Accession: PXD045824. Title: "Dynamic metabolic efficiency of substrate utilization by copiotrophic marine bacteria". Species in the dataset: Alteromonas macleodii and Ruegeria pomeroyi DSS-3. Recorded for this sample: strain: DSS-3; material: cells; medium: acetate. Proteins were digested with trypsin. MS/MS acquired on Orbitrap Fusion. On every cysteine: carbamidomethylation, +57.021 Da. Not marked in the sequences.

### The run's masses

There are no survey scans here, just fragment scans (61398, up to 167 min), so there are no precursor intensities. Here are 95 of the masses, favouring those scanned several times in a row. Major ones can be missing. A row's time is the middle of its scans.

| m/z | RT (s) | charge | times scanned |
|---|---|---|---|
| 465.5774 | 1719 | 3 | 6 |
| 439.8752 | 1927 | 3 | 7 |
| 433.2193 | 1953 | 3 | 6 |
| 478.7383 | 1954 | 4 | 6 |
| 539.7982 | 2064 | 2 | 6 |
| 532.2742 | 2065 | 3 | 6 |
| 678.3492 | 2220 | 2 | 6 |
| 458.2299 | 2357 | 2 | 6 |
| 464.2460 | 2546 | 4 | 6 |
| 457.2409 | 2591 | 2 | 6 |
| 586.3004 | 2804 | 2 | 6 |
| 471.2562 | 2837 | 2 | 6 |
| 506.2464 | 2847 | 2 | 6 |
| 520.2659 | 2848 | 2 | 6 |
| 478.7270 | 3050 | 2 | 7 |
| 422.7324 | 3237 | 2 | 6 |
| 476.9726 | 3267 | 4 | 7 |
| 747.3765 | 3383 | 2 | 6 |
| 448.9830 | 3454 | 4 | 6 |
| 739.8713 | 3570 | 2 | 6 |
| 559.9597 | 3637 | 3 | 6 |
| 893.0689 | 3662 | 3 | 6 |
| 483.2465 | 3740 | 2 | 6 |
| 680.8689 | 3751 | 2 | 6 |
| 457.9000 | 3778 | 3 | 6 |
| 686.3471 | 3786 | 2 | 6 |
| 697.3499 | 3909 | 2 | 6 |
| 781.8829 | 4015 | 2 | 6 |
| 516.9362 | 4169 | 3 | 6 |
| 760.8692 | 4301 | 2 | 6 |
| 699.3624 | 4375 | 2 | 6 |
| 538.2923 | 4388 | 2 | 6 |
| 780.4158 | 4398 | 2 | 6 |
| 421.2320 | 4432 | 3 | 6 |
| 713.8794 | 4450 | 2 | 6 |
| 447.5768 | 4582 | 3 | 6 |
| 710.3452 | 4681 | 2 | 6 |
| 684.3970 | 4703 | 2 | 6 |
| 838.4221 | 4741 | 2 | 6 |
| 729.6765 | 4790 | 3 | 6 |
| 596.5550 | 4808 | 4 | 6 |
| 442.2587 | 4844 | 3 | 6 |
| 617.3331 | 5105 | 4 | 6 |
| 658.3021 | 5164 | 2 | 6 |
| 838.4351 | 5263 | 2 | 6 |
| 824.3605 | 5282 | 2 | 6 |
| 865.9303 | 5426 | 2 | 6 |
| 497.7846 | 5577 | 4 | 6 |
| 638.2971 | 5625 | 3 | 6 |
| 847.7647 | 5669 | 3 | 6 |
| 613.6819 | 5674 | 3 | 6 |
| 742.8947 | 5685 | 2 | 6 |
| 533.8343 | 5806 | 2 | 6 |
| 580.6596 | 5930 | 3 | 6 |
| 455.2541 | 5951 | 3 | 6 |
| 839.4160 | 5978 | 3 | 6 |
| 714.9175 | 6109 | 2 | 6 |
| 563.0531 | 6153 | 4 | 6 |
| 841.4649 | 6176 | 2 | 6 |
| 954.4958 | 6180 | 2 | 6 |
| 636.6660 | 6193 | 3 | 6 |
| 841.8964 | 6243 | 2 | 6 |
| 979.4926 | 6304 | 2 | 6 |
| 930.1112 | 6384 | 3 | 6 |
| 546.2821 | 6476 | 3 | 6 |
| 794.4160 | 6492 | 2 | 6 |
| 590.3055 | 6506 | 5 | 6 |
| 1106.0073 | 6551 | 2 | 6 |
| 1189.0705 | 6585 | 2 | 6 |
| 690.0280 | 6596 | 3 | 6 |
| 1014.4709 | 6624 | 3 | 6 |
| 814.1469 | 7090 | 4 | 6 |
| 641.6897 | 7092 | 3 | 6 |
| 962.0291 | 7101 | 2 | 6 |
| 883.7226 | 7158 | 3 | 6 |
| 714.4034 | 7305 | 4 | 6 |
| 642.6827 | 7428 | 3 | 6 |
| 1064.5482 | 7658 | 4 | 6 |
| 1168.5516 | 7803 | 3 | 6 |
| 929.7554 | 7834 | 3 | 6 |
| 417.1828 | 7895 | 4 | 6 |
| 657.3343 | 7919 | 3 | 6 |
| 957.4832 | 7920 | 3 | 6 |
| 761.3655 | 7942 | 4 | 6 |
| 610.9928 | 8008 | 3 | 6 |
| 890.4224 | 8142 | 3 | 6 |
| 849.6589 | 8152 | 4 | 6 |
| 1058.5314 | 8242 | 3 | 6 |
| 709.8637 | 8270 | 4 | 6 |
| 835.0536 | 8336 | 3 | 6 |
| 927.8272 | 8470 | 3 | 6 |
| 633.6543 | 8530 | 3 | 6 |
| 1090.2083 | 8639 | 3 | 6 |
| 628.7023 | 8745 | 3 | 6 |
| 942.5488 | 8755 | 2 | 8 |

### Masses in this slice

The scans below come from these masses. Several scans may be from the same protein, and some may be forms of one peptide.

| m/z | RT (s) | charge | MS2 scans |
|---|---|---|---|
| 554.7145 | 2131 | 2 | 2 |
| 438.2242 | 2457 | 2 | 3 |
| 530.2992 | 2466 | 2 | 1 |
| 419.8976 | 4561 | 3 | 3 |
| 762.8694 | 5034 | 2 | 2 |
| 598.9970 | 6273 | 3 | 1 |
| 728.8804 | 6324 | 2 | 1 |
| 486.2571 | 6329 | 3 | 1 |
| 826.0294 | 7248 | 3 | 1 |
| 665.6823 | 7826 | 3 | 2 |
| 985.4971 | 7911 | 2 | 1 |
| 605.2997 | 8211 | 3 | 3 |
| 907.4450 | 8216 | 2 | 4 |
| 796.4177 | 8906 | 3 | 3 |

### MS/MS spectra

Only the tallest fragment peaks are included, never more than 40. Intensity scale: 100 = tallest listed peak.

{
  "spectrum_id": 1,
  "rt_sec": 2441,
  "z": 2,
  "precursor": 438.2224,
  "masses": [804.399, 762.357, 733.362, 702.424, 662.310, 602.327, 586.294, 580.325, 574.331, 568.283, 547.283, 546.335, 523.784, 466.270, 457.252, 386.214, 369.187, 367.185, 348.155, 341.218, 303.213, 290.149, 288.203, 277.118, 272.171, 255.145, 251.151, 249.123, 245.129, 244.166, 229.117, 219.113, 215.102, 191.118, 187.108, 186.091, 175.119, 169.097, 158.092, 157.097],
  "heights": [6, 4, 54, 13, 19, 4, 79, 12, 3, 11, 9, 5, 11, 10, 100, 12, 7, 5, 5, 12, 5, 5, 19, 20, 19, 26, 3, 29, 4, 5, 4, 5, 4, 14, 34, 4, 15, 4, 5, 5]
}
Proposed sequence: AAFEANPR (prob. 99%)
Protein: Twin-arginine translocation pathway signal sequence domain protein, putative (SPO1152, Q5LUA3)
Matched peaks: {"y1-NH3": 158.092, "y1": 175.119, "internal-AF-CO": 191.118, "internal-AF": 219.113, "internal-FE-CO": 249.123, "y2-NH3": 255.145, "y2": 272.171, "internal-FE": 277.118, "b3": 290.149, "internal-AFE": 348.155, "y6 2+": 367.185, "y3-NH3": 369.187, "y3": 386.214, "y4": 457.252, "y5-H2O": 568.283, "y5": 586.294, "y6": 733.362, "y7": 804.399}

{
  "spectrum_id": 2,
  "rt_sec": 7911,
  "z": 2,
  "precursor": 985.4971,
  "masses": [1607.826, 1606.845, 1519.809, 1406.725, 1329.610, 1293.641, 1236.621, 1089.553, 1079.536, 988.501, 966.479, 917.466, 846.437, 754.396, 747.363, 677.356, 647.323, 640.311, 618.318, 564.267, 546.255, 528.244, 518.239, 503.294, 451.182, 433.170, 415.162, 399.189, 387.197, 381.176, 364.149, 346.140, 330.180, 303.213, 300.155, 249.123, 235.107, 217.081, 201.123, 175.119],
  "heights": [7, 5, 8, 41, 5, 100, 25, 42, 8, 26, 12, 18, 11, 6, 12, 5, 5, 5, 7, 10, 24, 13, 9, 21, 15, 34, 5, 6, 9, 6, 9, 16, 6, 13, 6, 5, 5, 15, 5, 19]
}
Proposed sequence: DTFSLLGFTAAVEDAEKR (prob. 99%)
Protein: Invasion associated family protein (SPO3348, Q5LN64)
Matched peaks: {"y1": 175.119, "internal-SL": 201.123, "b2": 217.081, "internal-FS": 235.107, "internal-TF": 249.123, "internal-AVE": 300.155, "y2": 303.213, "b3-H2O": 346.140, "b3": 364.149, "b4-H2O": 433.170, "b4": 451.182, "y4": 503.294, "b5-H2O": 546.255, "b5": 564.267, "y5": 618.318, "y12 2+": 647.323, "b6": 677.356, "y6": 747.363, "y7": 846.437, "y8": 917.466, "y9": 988.501, "y10": 1089.553, "y11": 1236.621, "y12": 1293.641, "y13": 1406.725, "y14": 1519.809, "y15": 1606.845}

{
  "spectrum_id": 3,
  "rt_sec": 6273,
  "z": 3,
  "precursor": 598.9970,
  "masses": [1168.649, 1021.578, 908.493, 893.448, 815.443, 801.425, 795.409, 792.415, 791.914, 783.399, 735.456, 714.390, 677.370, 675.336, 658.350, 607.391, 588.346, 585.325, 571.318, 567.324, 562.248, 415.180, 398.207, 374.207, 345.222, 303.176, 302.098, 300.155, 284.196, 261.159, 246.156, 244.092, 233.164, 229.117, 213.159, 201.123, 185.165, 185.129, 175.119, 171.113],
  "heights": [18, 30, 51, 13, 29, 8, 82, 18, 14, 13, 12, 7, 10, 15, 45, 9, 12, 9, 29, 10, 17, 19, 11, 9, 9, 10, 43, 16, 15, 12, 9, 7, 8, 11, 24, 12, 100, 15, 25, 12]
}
Proposed sequence: IVDGELFLIHSPEVAR (prob. 99%)
Protein: Twin-arginine translocation pathway signal sequence domain protein, putative (SPO1152, Q5LUA3)
Matched peaks: {"internal-VA": 171.113, "y1": 175.119, "a2": 185.165, "internal-EV-CO": 201.123, "b2": 213.159, "internal-EV": 229.117, "internal-LF-CO": 233.164, "y2": 246.156, "internal-LF": 261.159, "internal-GEL": 300.155, "internal-DGE": 302.098, "y3": 345.222, "y7 2+": 398.207, "internal-DGEL": 415.180, "y5": 571.318, "y6": 658.350, "y14-NH3 2+": 783.399, "y14 2+": 791.914, "y14 2+ M+1": 792.415, "y7": 795.409, "y8": 908.493, "y9": 1021.578, "y10": 1168.649}
Another precursor seems to contribute: RIEPAFSVSEFVQGAR (3+), giving y3 303.176, b5 567.324, y6 677.370, b6 714.390, b7 801.425, y8 893.448

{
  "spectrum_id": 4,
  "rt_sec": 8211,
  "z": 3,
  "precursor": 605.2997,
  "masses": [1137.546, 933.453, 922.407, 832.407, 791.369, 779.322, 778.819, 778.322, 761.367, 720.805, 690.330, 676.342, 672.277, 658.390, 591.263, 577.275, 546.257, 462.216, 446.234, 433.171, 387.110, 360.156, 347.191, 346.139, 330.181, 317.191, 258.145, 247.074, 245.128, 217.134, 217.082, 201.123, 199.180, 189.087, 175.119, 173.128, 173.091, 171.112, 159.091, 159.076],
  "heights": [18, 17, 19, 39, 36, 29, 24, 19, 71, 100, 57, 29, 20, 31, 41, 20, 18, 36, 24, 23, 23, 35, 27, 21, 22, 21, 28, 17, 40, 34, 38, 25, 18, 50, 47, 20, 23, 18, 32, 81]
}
Relative to scan 2, this peptide measures about 156.10 Da lighter. The peaks in common include scan 2's b2. Shifted by that mass: scan 2's y4 to 347.191 (y3 here), y5 to 462.216 (y4 here), y6 to 591.263 (y5 here), y7 to 690.330 (y6 here), y8 to 761.367 (y7 here).
Proposed sequence: DTFSLLGFTAAVEDAEK (prob. 99%)
Protein: Invasion associated family protein (SPO3348, Q5LN64)
Matched peaks: {"a2": 189.087, "b2": 217.082, "y2-H2O": 258.145, "b3-H2O": 346.139, "y3": 347.191, "b4-H2O": 433.171, "y4": 462.216, "b5-H2O": 546.257, "y5": 591.263, "y6": 690.330, "y7": 761.367, "y8": 832.407, "y9": 933.453, "y11": 1137.546}

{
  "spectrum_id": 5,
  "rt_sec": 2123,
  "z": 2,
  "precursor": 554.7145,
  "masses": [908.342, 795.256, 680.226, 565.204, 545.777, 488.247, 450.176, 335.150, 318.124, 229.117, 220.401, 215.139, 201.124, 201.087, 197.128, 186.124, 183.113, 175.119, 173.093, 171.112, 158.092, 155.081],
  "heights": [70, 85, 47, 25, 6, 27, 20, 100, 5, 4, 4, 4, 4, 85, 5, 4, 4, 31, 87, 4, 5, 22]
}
Proposed sequence: AELDDDDCR (prob. 99%)
Protein: site-specific DNA-methyltransferase (adenine-specific) (hsdM, Q5LPW6)
Matched peaks: {"y1-NH3": 158.092, "a2": 173.093, "y1": 175.119, "b2": 201.087, "internal-LD-CO": 201.124, "internal-LD": 229.117, "y2-NH3": 318.124, "y2": 335.150, "y3": 450.176, "y4": 565.204, "y5": 680.226, "y6": 795.256, "y7": 908.342}

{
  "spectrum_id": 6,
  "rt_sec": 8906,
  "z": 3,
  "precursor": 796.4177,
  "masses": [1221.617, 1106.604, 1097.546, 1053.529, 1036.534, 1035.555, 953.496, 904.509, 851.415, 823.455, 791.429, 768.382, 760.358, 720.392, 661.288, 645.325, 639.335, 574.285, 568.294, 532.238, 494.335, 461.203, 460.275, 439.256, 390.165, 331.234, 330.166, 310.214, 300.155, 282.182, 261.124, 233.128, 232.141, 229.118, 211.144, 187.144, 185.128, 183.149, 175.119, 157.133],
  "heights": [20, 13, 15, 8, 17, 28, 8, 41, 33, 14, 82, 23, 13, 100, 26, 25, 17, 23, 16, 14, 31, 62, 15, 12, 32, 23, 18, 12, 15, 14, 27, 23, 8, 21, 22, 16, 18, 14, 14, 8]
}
Proposed sequence: LAPLVEEAETIDAMLAPYEAIK (prob. 99%)
Protein: site-specific DNA-methyltransferase (adenine-specific) (hsdM, Q5LPW6)
Matched peaks: {"a2": 157.133, "internal-PL-CO": 183.149, "b2": 185.128, "internal-PL": 211.144, "internal-VE": 229.118, "internal-PY-CO": 233.128, "internal-PY": 261.124, "b3": 282.182, "internal-IDA": 300.155, "internal-PLV": 310.214, "internal-TID": 330.166, "y3": 331.234, "internal-PYE": 390.165, "internal-PLVE": 439.256, "y4": 460.275, "internal-APYE": 461.203, "b5": 494.335, "internal-PLVEE": 568.294, "internal-PYEAI": 574.285, "internal-PLVEEA": 639.335, "y6": 720.392, "y7": 791.429, "b8": 823.455, "y8": 904.509, "y9": 1035.555, "y11": 1221.617}

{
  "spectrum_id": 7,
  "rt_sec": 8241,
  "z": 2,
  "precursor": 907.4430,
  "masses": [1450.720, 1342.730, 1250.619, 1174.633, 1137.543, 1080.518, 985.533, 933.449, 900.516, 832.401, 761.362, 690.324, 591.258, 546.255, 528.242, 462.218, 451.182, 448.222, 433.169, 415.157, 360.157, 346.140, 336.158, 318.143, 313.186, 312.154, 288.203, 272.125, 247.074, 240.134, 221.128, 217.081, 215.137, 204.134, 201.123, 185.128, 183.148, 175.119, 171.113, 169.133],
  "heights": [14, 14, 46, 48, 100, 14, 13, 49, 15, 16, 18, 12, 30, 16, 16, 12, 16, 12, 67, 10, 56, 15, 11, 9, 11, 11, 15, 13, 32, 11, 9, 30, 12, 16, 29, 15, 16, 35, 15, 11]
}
Same neutral mass as scan 4, at another charge. Recurring here: scan 4's b2, y4, y5, y6, y7, y8, y9 and y11.
Proposed sequence: DTFSLLGFTAAVEDAEK (prob. 99%)
Protein: Invasion associated family protein (SPO3348, Q5LN64)
Matched peaks: {"internal-LG": 171.113, "internal-SL": 201.123, "b2": 217.081, "a3": 336.158, "b3-H2O": 346.140, "b4-H2O": 433.169, "b4": 451.182, "y4": 462.218, "b5-H2O": 546.255, "y5": 591.258, "y6": 690.324, "y7": 761.362, "y8": 832.401, "y9": 933.449, "y10": 1080.518, "y11": 1137.543, "y12": 1250.619, "y14": 1450.720}

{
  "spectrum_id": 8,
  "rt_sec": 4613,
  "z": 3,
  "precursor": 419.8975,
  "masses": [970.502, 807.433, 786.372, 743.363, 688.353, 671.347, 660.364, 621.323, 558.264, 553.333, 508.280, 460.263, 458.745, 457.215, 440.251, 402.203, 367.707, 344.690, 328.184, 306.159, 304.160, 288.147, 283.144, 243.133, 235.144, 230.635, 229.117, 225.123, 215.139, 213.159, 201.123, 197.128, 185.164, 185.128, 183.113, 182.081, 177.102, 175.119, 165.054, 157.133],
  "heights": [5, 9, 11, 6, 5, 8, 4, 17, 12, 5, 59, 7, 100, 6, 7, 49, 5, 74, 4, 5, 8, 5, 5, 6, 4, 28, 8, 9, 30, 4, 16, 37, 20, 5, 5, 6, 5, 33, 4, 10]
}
Proposed sequence: ELVLDIDRER (prob. 99%)
Protein: site-specific DNA-methyltransferase (adenine-specific) (hsdM, Q5LPW6)
Matched peaks: {"y1": 175.119, "internal-LV-CO": 185.164, "internal-LD-CO": 201.123, "internal-LV": 213.159, "a2": 215.139, "b2-H2O": 225.123, "internal-LD": 229.117, "y3 2+": 230.635, "b2": 243.133, "y4 2+": 288.147, "y2": 304.160, "internal-VLD": 328.184, "y5 2+": 344.690, "y6 2+": 402.203, "y7 2+": 458.745, "y3": 460.263, "y8 2+": 508.280, "y4-NH3": 558.264, "y5-NH3": 671.347, "y6-NH3": 786.372}

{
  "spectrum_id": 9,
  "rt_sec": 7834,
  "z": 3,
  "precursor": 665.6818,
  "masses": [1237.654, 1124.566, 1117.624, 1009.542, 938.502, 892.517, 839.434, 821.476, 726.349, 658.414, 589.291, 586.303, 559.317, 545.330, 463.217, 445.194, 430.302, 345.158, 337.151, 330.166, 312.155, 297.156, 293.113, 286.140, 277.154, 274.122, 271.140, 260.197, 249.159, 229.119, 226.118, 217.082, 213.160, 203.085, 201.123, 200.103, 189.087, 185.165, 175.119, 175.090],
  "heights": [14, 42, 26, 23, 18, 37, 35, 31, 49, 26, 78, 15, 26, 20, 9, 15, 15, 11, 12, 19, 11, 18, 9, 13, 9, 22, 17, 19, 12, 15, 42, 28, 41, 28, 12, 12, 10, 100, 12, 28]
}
Proposed sequence: AMAAQLYEPQAYIDAVLK (prob. 90%)
Protein: PH adaption potassium efflux system protein PhaD (phaD, Q5LPF3)
Matched peaks: {"a2": 175.090, "b2": 203.085, "y2": 260.197, "internal-AAQ": 271.140, "b3": 274.122, "internal-DAV": 286.140, "internal-PQA": 297.156, "b4": 345.158, "y4": 430.302, "internal-AYID": 463.217, "y5": 545.330, "y10 2+": 559.317, "b6": 586.303, "y6": 658.414, "y7": 821.476, "y8": 892.517, "y10": 1117.624}

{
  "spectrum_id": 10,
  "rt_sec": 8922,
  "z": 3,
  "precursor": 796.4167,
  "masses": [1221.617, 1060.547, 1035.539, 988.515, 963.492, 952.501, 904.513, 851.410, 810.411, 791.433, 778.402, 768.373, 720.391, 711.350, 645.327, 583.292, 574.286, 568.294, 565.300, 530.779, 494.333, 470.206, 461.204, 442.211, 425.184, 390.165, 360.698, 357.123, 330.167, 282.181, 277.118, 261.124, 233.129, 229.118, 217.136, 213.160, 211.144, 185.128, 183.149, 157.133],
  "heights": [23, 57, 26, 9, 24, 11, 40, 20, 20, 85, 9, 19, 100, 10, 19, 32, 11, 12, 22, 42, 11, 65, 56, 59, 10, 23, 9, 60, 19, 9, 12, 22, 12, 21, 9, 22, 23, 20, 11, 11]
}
Same precursor as scan 6 and at about the same time. The peaks in common include that scan's b2, b3, b5, y6, y7, y8 and y11.
Proposed sequence: LAPLVEEAETIDAMLAPYEAIK (prob. 90%)
Protein: site-specific DNA-methyltransferase (adenine-specific) (hsdM, Q5LPW6)
Matched peaks: {"a2": 157.133, "b2": 185.128, "b3": 282.181, "internal-TID": 330.167, "y6 2+": 360.698, "internal-PYE": 390.165, "internal-APYE": 461.204, "b5": 494.333, "internal-PLVEE": 568.294, "internal-PYEAI": 574.286, "y6": 720.391, "y7": 791.433, "y8": 904.513, "b9": 952.501, "y11": 1221.617}

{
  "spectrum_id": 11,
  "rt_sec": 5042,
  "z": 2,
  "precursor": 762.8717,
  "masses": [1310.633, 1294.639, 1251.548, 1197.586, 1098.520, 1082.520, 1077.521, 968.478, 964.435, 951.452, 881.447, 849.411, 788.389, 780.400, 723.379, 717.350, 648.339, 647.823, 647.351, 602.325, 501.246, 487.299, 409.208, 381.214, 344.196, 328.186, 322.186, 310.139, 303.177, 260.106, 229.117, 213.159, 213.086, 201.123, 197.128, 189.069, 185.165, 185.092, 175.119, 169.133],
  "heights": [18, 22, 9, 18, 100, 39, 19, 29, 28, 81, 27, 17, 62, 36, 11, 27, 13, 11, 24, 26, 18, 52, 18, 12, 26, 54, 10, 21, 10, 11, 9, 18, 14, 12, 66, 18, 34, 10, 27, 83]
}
Proposed sequence: ETPVFYADDGAAIR (prob. 99%)
Protein: Twin-arginine translocation pathway signal sequence domain protein, putative (SPO1152, Q5LUA3)
Matched peaks: {"internal-PV-CO": 169.133, "y1": 175.119, "internal-PV": 197.128, "b2-H2O": 213.086, "b3-H2O": 310.139, "internal-PVF": 344.196, "b4-H2O": 409.208, "y5": 487.299, "y6": 602.325, "y12 2+": 647.823, "y7": 717.350, "y8": 788.389, "y9": 951.452, "y10": 1098.520, "y11": 1197.586, "y12": 1294.639}

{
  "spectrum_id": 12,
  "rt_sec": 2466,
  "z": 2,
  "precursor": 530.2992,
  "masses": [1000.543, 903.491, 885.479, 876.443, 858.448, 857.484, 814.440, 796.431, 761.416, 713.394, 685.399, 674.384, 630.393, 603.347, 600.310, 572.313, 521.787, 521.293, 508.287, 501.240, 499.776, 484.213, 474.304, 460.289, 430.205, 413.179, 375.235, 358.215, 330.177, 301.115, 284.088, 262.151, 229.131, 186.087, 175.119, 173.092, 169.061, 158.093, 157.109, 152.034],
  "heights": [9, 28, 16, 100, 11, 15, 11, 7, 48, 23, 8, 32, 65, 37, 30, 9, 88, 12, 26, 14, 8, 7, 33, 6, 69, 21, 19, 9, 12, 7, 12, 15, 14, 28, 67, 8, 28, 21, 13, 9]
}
Proposed sequence: RGTDAVLTAR (prob. 99%)
Protein: Invasion associated family protein (SPO3348, Q5LN64)
Matched peaks: {"y1-H2O": 157.109, "y1-NH3": 158.093, "internal-TA": 173.092, "y1": 175.119, "y2-NH3": 229.131, "y3-NH3": 330.177, "b4-NH3": 413.179, "b4": 430.205, "y4": 460.289, "b5-NH3": 484.213, "b5": 501.240, "precursor-H2O 2+": 521.293, "precursor-NH3 2+": 521.787, "a6": 572.313, "b6": 600.310, "y6": 630.393, "a7": 685.399, "b7": 713.394, "b8-H2O": 796.431, "b8": 814.440, "a9": 857.484, "b9": 885.479, "y9": 903.491}
Another precursor seems to contribute: GQDSAEVISR (2+), giving b2 186.087, y2 262.151, b3 301.115, y3 375.235, y4 474.304, y5 603.347, y6 674.384, y7 761.416, y8 876.443

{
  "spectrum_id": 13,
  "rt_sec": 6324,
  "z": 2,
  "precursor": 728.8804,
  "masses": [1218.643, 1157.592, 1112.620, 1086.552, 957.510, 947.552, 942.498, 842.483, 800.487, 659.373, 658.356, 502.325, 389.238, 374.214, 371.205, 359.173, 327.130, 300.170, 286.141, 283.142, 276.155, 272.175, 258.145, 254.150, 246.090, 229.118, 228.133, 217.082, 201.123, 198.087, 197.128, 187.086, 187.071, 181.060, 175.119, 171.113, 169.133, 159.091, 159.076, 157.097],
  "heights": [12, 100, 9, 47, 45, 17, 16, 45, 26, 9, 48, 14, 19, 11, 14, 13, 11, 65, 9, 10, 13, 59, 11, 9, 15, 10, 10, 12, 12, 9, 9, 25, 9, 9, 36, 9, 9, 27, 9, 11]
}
Proposed sequence: LWAEDIAGNIAGAR (prob. 99%)
Protein: Twin-arginine translocation pathway signal sequence domain protein, putative (SPO1152, Q5LUA3)
Matched peaks: {"W immonium": 159.091, "y1": 175.119, "internal-DI-CO": 201.123, "internal-NI": 228.133, "internal-DI": 229.118, "a2": 272.175, "b2": 300.170, "b3": 371.205, "y4": 374.214, "y7": 658.356, "y9": 842.483, "y10": 957.510, "y11": 1086.552, "y12": 1157.592}

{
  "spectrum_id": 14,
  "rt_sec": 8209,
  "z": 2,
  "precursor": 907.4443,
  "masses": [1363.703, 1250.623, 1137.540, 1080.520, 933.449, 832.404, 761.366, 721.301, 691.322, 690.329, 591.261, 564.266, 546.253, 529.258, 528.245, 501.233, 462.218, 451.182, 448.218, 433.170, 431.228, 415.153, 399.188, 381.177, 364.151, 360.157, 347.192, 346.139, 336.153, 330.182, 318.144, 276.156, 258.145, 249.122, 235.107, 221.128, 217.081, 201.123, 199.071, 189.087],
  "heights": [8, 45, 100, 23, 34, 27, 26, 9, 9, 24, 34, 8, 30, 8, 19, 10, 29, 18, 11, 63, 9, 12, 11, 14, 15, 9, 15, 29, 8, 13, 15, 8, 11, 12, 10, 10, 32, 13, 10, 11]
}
Same precursor as scan 7. Recurring here: that scan's y5, y6, y7, y8, y9, y10, y11 and y12.
Proposed sequence: DTFSLLGFTAAVEDAEK (prob. 99%)
Protein: Invasion associated family protein (SPO3348, Q5LN64)
Matched peaks: {"a2": 189.087, "b2-H2O": 199.071, "internal-SL": 201.123, "b2": 217.081, "internal-TF-CO": 221.128, "internal-FS": 235.107, "internal-TF": 249.122, "y2-H2O": 258.145, "y2": 276.156, "a3": 336.153, "b3-H2O": 346.139, "y3": 347.192, "b3": 364.151, "b4-H2O": 433.170, "b4": 451.182, "y4": 462.218, "b5-H2O": 546.253, "b5": 564.266, "y5": 591.261, "y6": 690.329, "y7": 761.366, "y8": 832.404, "y9": 933.449, "y10": 1080.520, "y11": 1137.540, "y12": 1250.623, "y13": 1363.703}

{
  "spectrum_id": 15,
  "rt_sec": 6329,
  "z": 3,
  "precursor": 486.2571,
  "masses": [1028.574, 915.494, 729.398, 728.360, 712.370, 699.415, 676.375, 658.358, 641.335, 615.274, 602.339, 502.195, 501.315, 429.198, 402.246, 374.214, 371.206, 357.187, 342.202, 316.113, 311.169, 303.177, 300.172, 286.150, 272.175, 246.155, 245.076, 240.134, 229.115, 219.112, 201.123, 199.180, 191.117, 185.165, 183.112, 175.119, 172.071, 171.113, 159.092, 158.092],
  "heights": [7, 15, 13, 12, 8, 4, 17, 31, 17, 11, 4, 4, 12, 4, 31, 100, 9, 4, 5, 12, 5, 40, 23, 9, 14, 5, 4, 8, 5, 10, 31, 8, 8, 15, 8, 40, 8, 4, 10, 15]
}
Same neutral mass as scan 13, at another charge and at about the same time. Shared peaks include scan 13's b2, b3, y1, y4 and y7.
Proposed sequence: LWAEDIAGNIAGAR (prob. 99%)
Protein: Twin-arginine translocation pathway signal sequence domain protein, putative (SPO1152, Q5LUA3)
Matched peaks: {"y1-NH3": 158.092, "W immonium": 159.092, "internal-GN": 172.071, "y1": 175.119, "internal-ED": 245.076, "y2": 246.155, "a2": 272.175, "y3-NH3": 286.150, "b2": 300.172, "y3": 303.177, "internal-AED": 316.113, "y4-NH3": 357.187, "b3": 371.206, "y4": 374.214, "internal-AEDI": 429.198, "internal-WAED": 502.195, "b5": 615.274, "y7-NH3": 641.335, "y7": 658.358, "y8-NH3": 712.370, "b6": 728.360, "y8": 729.398}

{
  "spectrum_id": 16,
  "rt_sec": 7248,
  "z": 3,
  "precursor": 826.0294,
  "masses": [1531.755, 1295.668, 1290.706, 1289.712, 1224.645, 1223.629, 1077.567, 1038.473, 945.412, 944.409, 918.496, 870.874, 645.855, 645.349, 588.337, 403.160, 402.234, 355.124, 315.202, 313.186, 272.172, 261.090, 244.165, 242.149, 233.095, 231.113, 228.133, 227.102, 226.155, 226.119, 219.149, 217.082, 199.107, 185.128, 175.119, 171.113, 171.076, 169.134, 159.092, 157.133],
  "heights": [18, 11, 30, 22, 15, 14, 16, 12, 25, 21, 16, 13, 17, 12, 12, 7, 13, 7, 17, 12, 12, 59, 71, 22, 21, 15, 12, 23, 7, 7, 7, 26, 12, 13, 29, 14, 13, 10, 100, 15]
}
Proposed sequence: TDWSVFVEDNPTECWSVSAPK with a sodium ion in place of a proton (+21.982 Da) (unlocalised) (prob. 40%)
Protein: Invasion associated family protein (SPO3348, Q5LN64), if the peptide is right
Matched peaks: {"W immonium": 159.092, "b2": 217.082, "y2-H2O": 226.155, "y5-H2O 2+": 242.149, "y2": 244.165, "y3": 315.202, "y4": 402.234, "b3": 403.160, "y6": 588.337, "y15 2+": 870.874, "y16 2+": 944.409}

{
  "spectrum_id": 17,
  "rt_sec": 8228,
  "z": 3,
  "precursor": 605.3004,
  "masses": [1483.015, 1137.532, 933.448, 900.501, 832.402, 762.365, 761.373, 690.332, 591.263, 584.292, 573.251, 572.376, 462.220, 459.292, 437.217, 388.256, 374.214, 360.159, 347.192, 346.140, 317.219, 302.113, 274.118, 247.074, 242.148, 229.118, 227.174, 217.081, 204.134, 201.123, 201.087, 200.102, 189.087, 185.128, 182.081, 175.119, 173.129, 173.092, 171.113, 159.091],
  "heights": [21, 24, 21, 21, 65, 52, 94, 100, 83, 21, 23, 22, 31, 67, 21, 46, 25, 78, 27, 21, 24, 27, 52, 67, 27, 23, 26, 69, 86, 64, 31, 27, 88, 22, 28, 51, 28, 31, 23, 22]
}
The same precursor as scan 4 and at about the same time. Shared peaks include scan 4's y3, y4, y5, y6, y7, y8, y9 and y11.
Proposed sequence: DTFSLLGFTAAVEDAEK (prob. 99%)
Protein: Invasion associated family protein (SPO3348, Q5LN64)
Matched peaks: {"a2": 189.087, "b2": 217.081, "internal-AAV": 242.148, "b3-H2O": 346.140, "y3": 347.192, "y4": 462.220, "y5-H2O": 573.251, "y5": 591.263, "y6": 690.332, "y7": 761.373, "y8": 832.402, "y9": 933.448, "y11": 1137.532}
Another precursor seems to contribute: MDLIAQLEAEQIAALGK (3+), giving y2 204.134, b2 247.074, y3 317.219, b3 360.159, y4 388.256, y5 459.292, y6 572.376

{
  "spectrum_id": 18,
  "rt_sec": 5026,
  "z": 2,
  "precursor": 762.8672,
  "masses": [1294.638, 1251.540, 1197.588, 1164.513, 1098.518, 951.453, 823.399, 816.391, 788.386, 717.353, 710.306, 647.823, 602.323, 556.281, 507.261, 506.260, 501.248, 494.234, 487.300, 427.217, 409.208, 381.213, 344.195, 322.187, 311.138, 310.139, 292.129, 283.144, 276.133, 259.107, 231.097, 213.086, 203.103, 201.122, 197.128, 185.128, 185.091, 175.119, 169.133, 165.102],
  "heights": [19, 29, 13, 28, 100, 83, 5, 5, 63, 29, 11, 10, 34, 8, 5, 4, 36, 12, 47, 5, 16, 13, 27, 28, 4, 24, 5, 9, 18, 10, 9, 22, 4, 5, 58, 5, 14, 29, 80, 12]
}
The same precursor as scan 11 and at about the same time. The peaks in common include scan 11's y6, y7, y8, y9, y10, y11, y12 and y12 2+.
Proposed sequence: ETPVFYADDGAAIR (prob. 99%)
Protein: Twin-arginine translocation pathway signal sequence domain protein, putative (SPO1152, Q5LUA3)
Matched peaks: {"internal-PV-CO": 169.133, "y1": 175.119, "internal-AI": 185.128, "internal-PV": 197.128, "a2": 203.103, "b2-H2O": 213.086, "b2": 231.097, "internal-FY-CO": 283.144, "b3-H2O": 310.139, "internal-FY": 311.138, "internal-PVF": 344.195, "b4-H2O": 409.208, "b4": 427.217, "y5": 487.300, "internal-PVFY": 507.261, "b5-H2O": 556.281, "y6": 602.323, "y12 2+": 647.823, "y7": 717.353, "y8": 788.386, "y9": 951.453, "y10": 1098.518, "y11": 1197.588, "y12": 1294.638}

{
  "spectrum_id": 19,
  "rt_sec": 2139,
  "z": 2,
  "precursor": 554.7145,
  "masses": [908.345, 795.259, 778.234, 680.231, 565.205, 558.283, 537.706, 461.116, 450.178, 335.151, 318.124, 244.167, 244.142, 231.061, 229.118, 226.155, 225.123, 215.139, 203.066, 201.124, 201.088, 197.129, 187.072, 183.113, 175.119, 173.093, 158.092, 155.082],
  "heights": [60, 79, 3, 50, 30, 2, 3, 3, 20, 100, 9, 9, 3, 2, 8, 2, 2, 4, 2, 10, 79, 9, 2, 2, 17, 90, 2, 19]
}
Same precursor as scan 5 and at about the same time. Shared peaks include scan 5's b2, y1, y2, y3, y4, y5, y6 and y7.
Proposed sequence: AELDDDDCR (prob. 99%)
Protein: site-specific DNA-methyltransferase (adenine-specific) (hsdM, Q5LPW6)
Matched peaks: {"y1-NH3": 158.092, "a2": 173.093, "y1": 175.119, "b2": 201.088, "internal-LD-CO": 201.124, "internal-DD-CO": 203.066, "internal-LD": 229.118, "internal-DD": 231.061, "y2-NH3": 318.124, "y2": 335.151, "y3": 450.178, "internal-DDDD": 461.116, "y4": 565.205, "y5": 680.231, "y6-NH3": 778.234, "y6": 795.259, "y7": 908.345}

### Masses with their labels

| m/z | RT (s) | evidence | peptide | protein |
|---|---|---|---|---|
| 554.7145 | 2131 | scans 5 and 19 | AELDDDDCR | hsdM |
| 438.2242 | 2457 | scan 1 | AAFEANPR | Twin-arginine translocation pathway signal sequence domain protein, putative (Q5LUA3) |
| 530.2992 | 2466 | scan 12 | RGTDAVLTAR | Invasion associated family protein (Q5LN64) |
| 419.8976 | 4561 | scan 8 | ELVLDIDRER | hsdM |
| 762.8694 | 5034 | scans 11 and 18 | ETPVFYADDGAAIR | Twin-arginine translocation pathway signal sequence domain protein, putative (Q5LUA3) |
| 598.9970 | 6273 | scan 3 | IVDGELFLIHSPEVAR | Twin-arginine translocation pathway signal sequence domain protein, putative (Q5LUA3) |
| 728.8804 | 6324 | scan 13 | LWAEDIAGNIAGAR | Twin-arginine translocation pathway signal sequence domain protein, putative (Q5LUA3) |
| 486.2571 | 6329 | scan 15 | LWAEDIAGNIAGAR | Twin-arginine translocation pathway signal sequence domain protein, putative (Q5LUA3) |
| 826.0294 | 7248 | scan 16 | TDWSVFVEDNPTECWSVSAPK + a sodium ion in place of a proton (+21.982 Da) (site open) (only a guess) | Invasion associated family protein (Q5LN64), if the peptide is right |
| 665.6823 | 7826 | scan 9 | AMAAQLYEPQAYIDAVLK | phaD |
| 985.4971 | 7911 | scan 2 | DTFSLLGFTAAVEDAEKR | Invasion associated family protein (Q5LN64) |
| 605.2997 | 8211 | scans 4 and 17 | DTFSLLGFTAAVEDAEK | Invasion associated family protein (Q5LN64) |
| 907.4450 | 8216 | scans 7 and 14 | DTFSLLGFTAAVEDAEK | Invasion associated family protein (Q5LN64) |
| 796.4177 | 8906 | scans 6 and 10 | LAPLVEEAETIDAMLAPYEAIK | hsdM |

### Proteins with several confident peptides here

- Scans 1, 3, 11, 13, 15 and 18: 4 peptides of Twin-arginine translocation pathway signal sequence domain protein, putative (SPO1152, Q5LUA3). These scans cover residues 27-40, 78-85 and 114-143 of its 152 residues.
- Scans 2, 4, 7, 12, 14 and 17: 3 peptides of Invasion associated family protein (SPO3348, Q5LN64). These scans cover residues 141-150 and 159-176 of its 179 residues. Scan 16 may belong here too.
- Scans 5, 6, 8, 10 and 19: 3 peptides of site-specific DNA-methyltransferase (adenine-specific) (hsdM, Q5LPW6). These scans cover residues 780-801 and 827-845 of its 900 residues.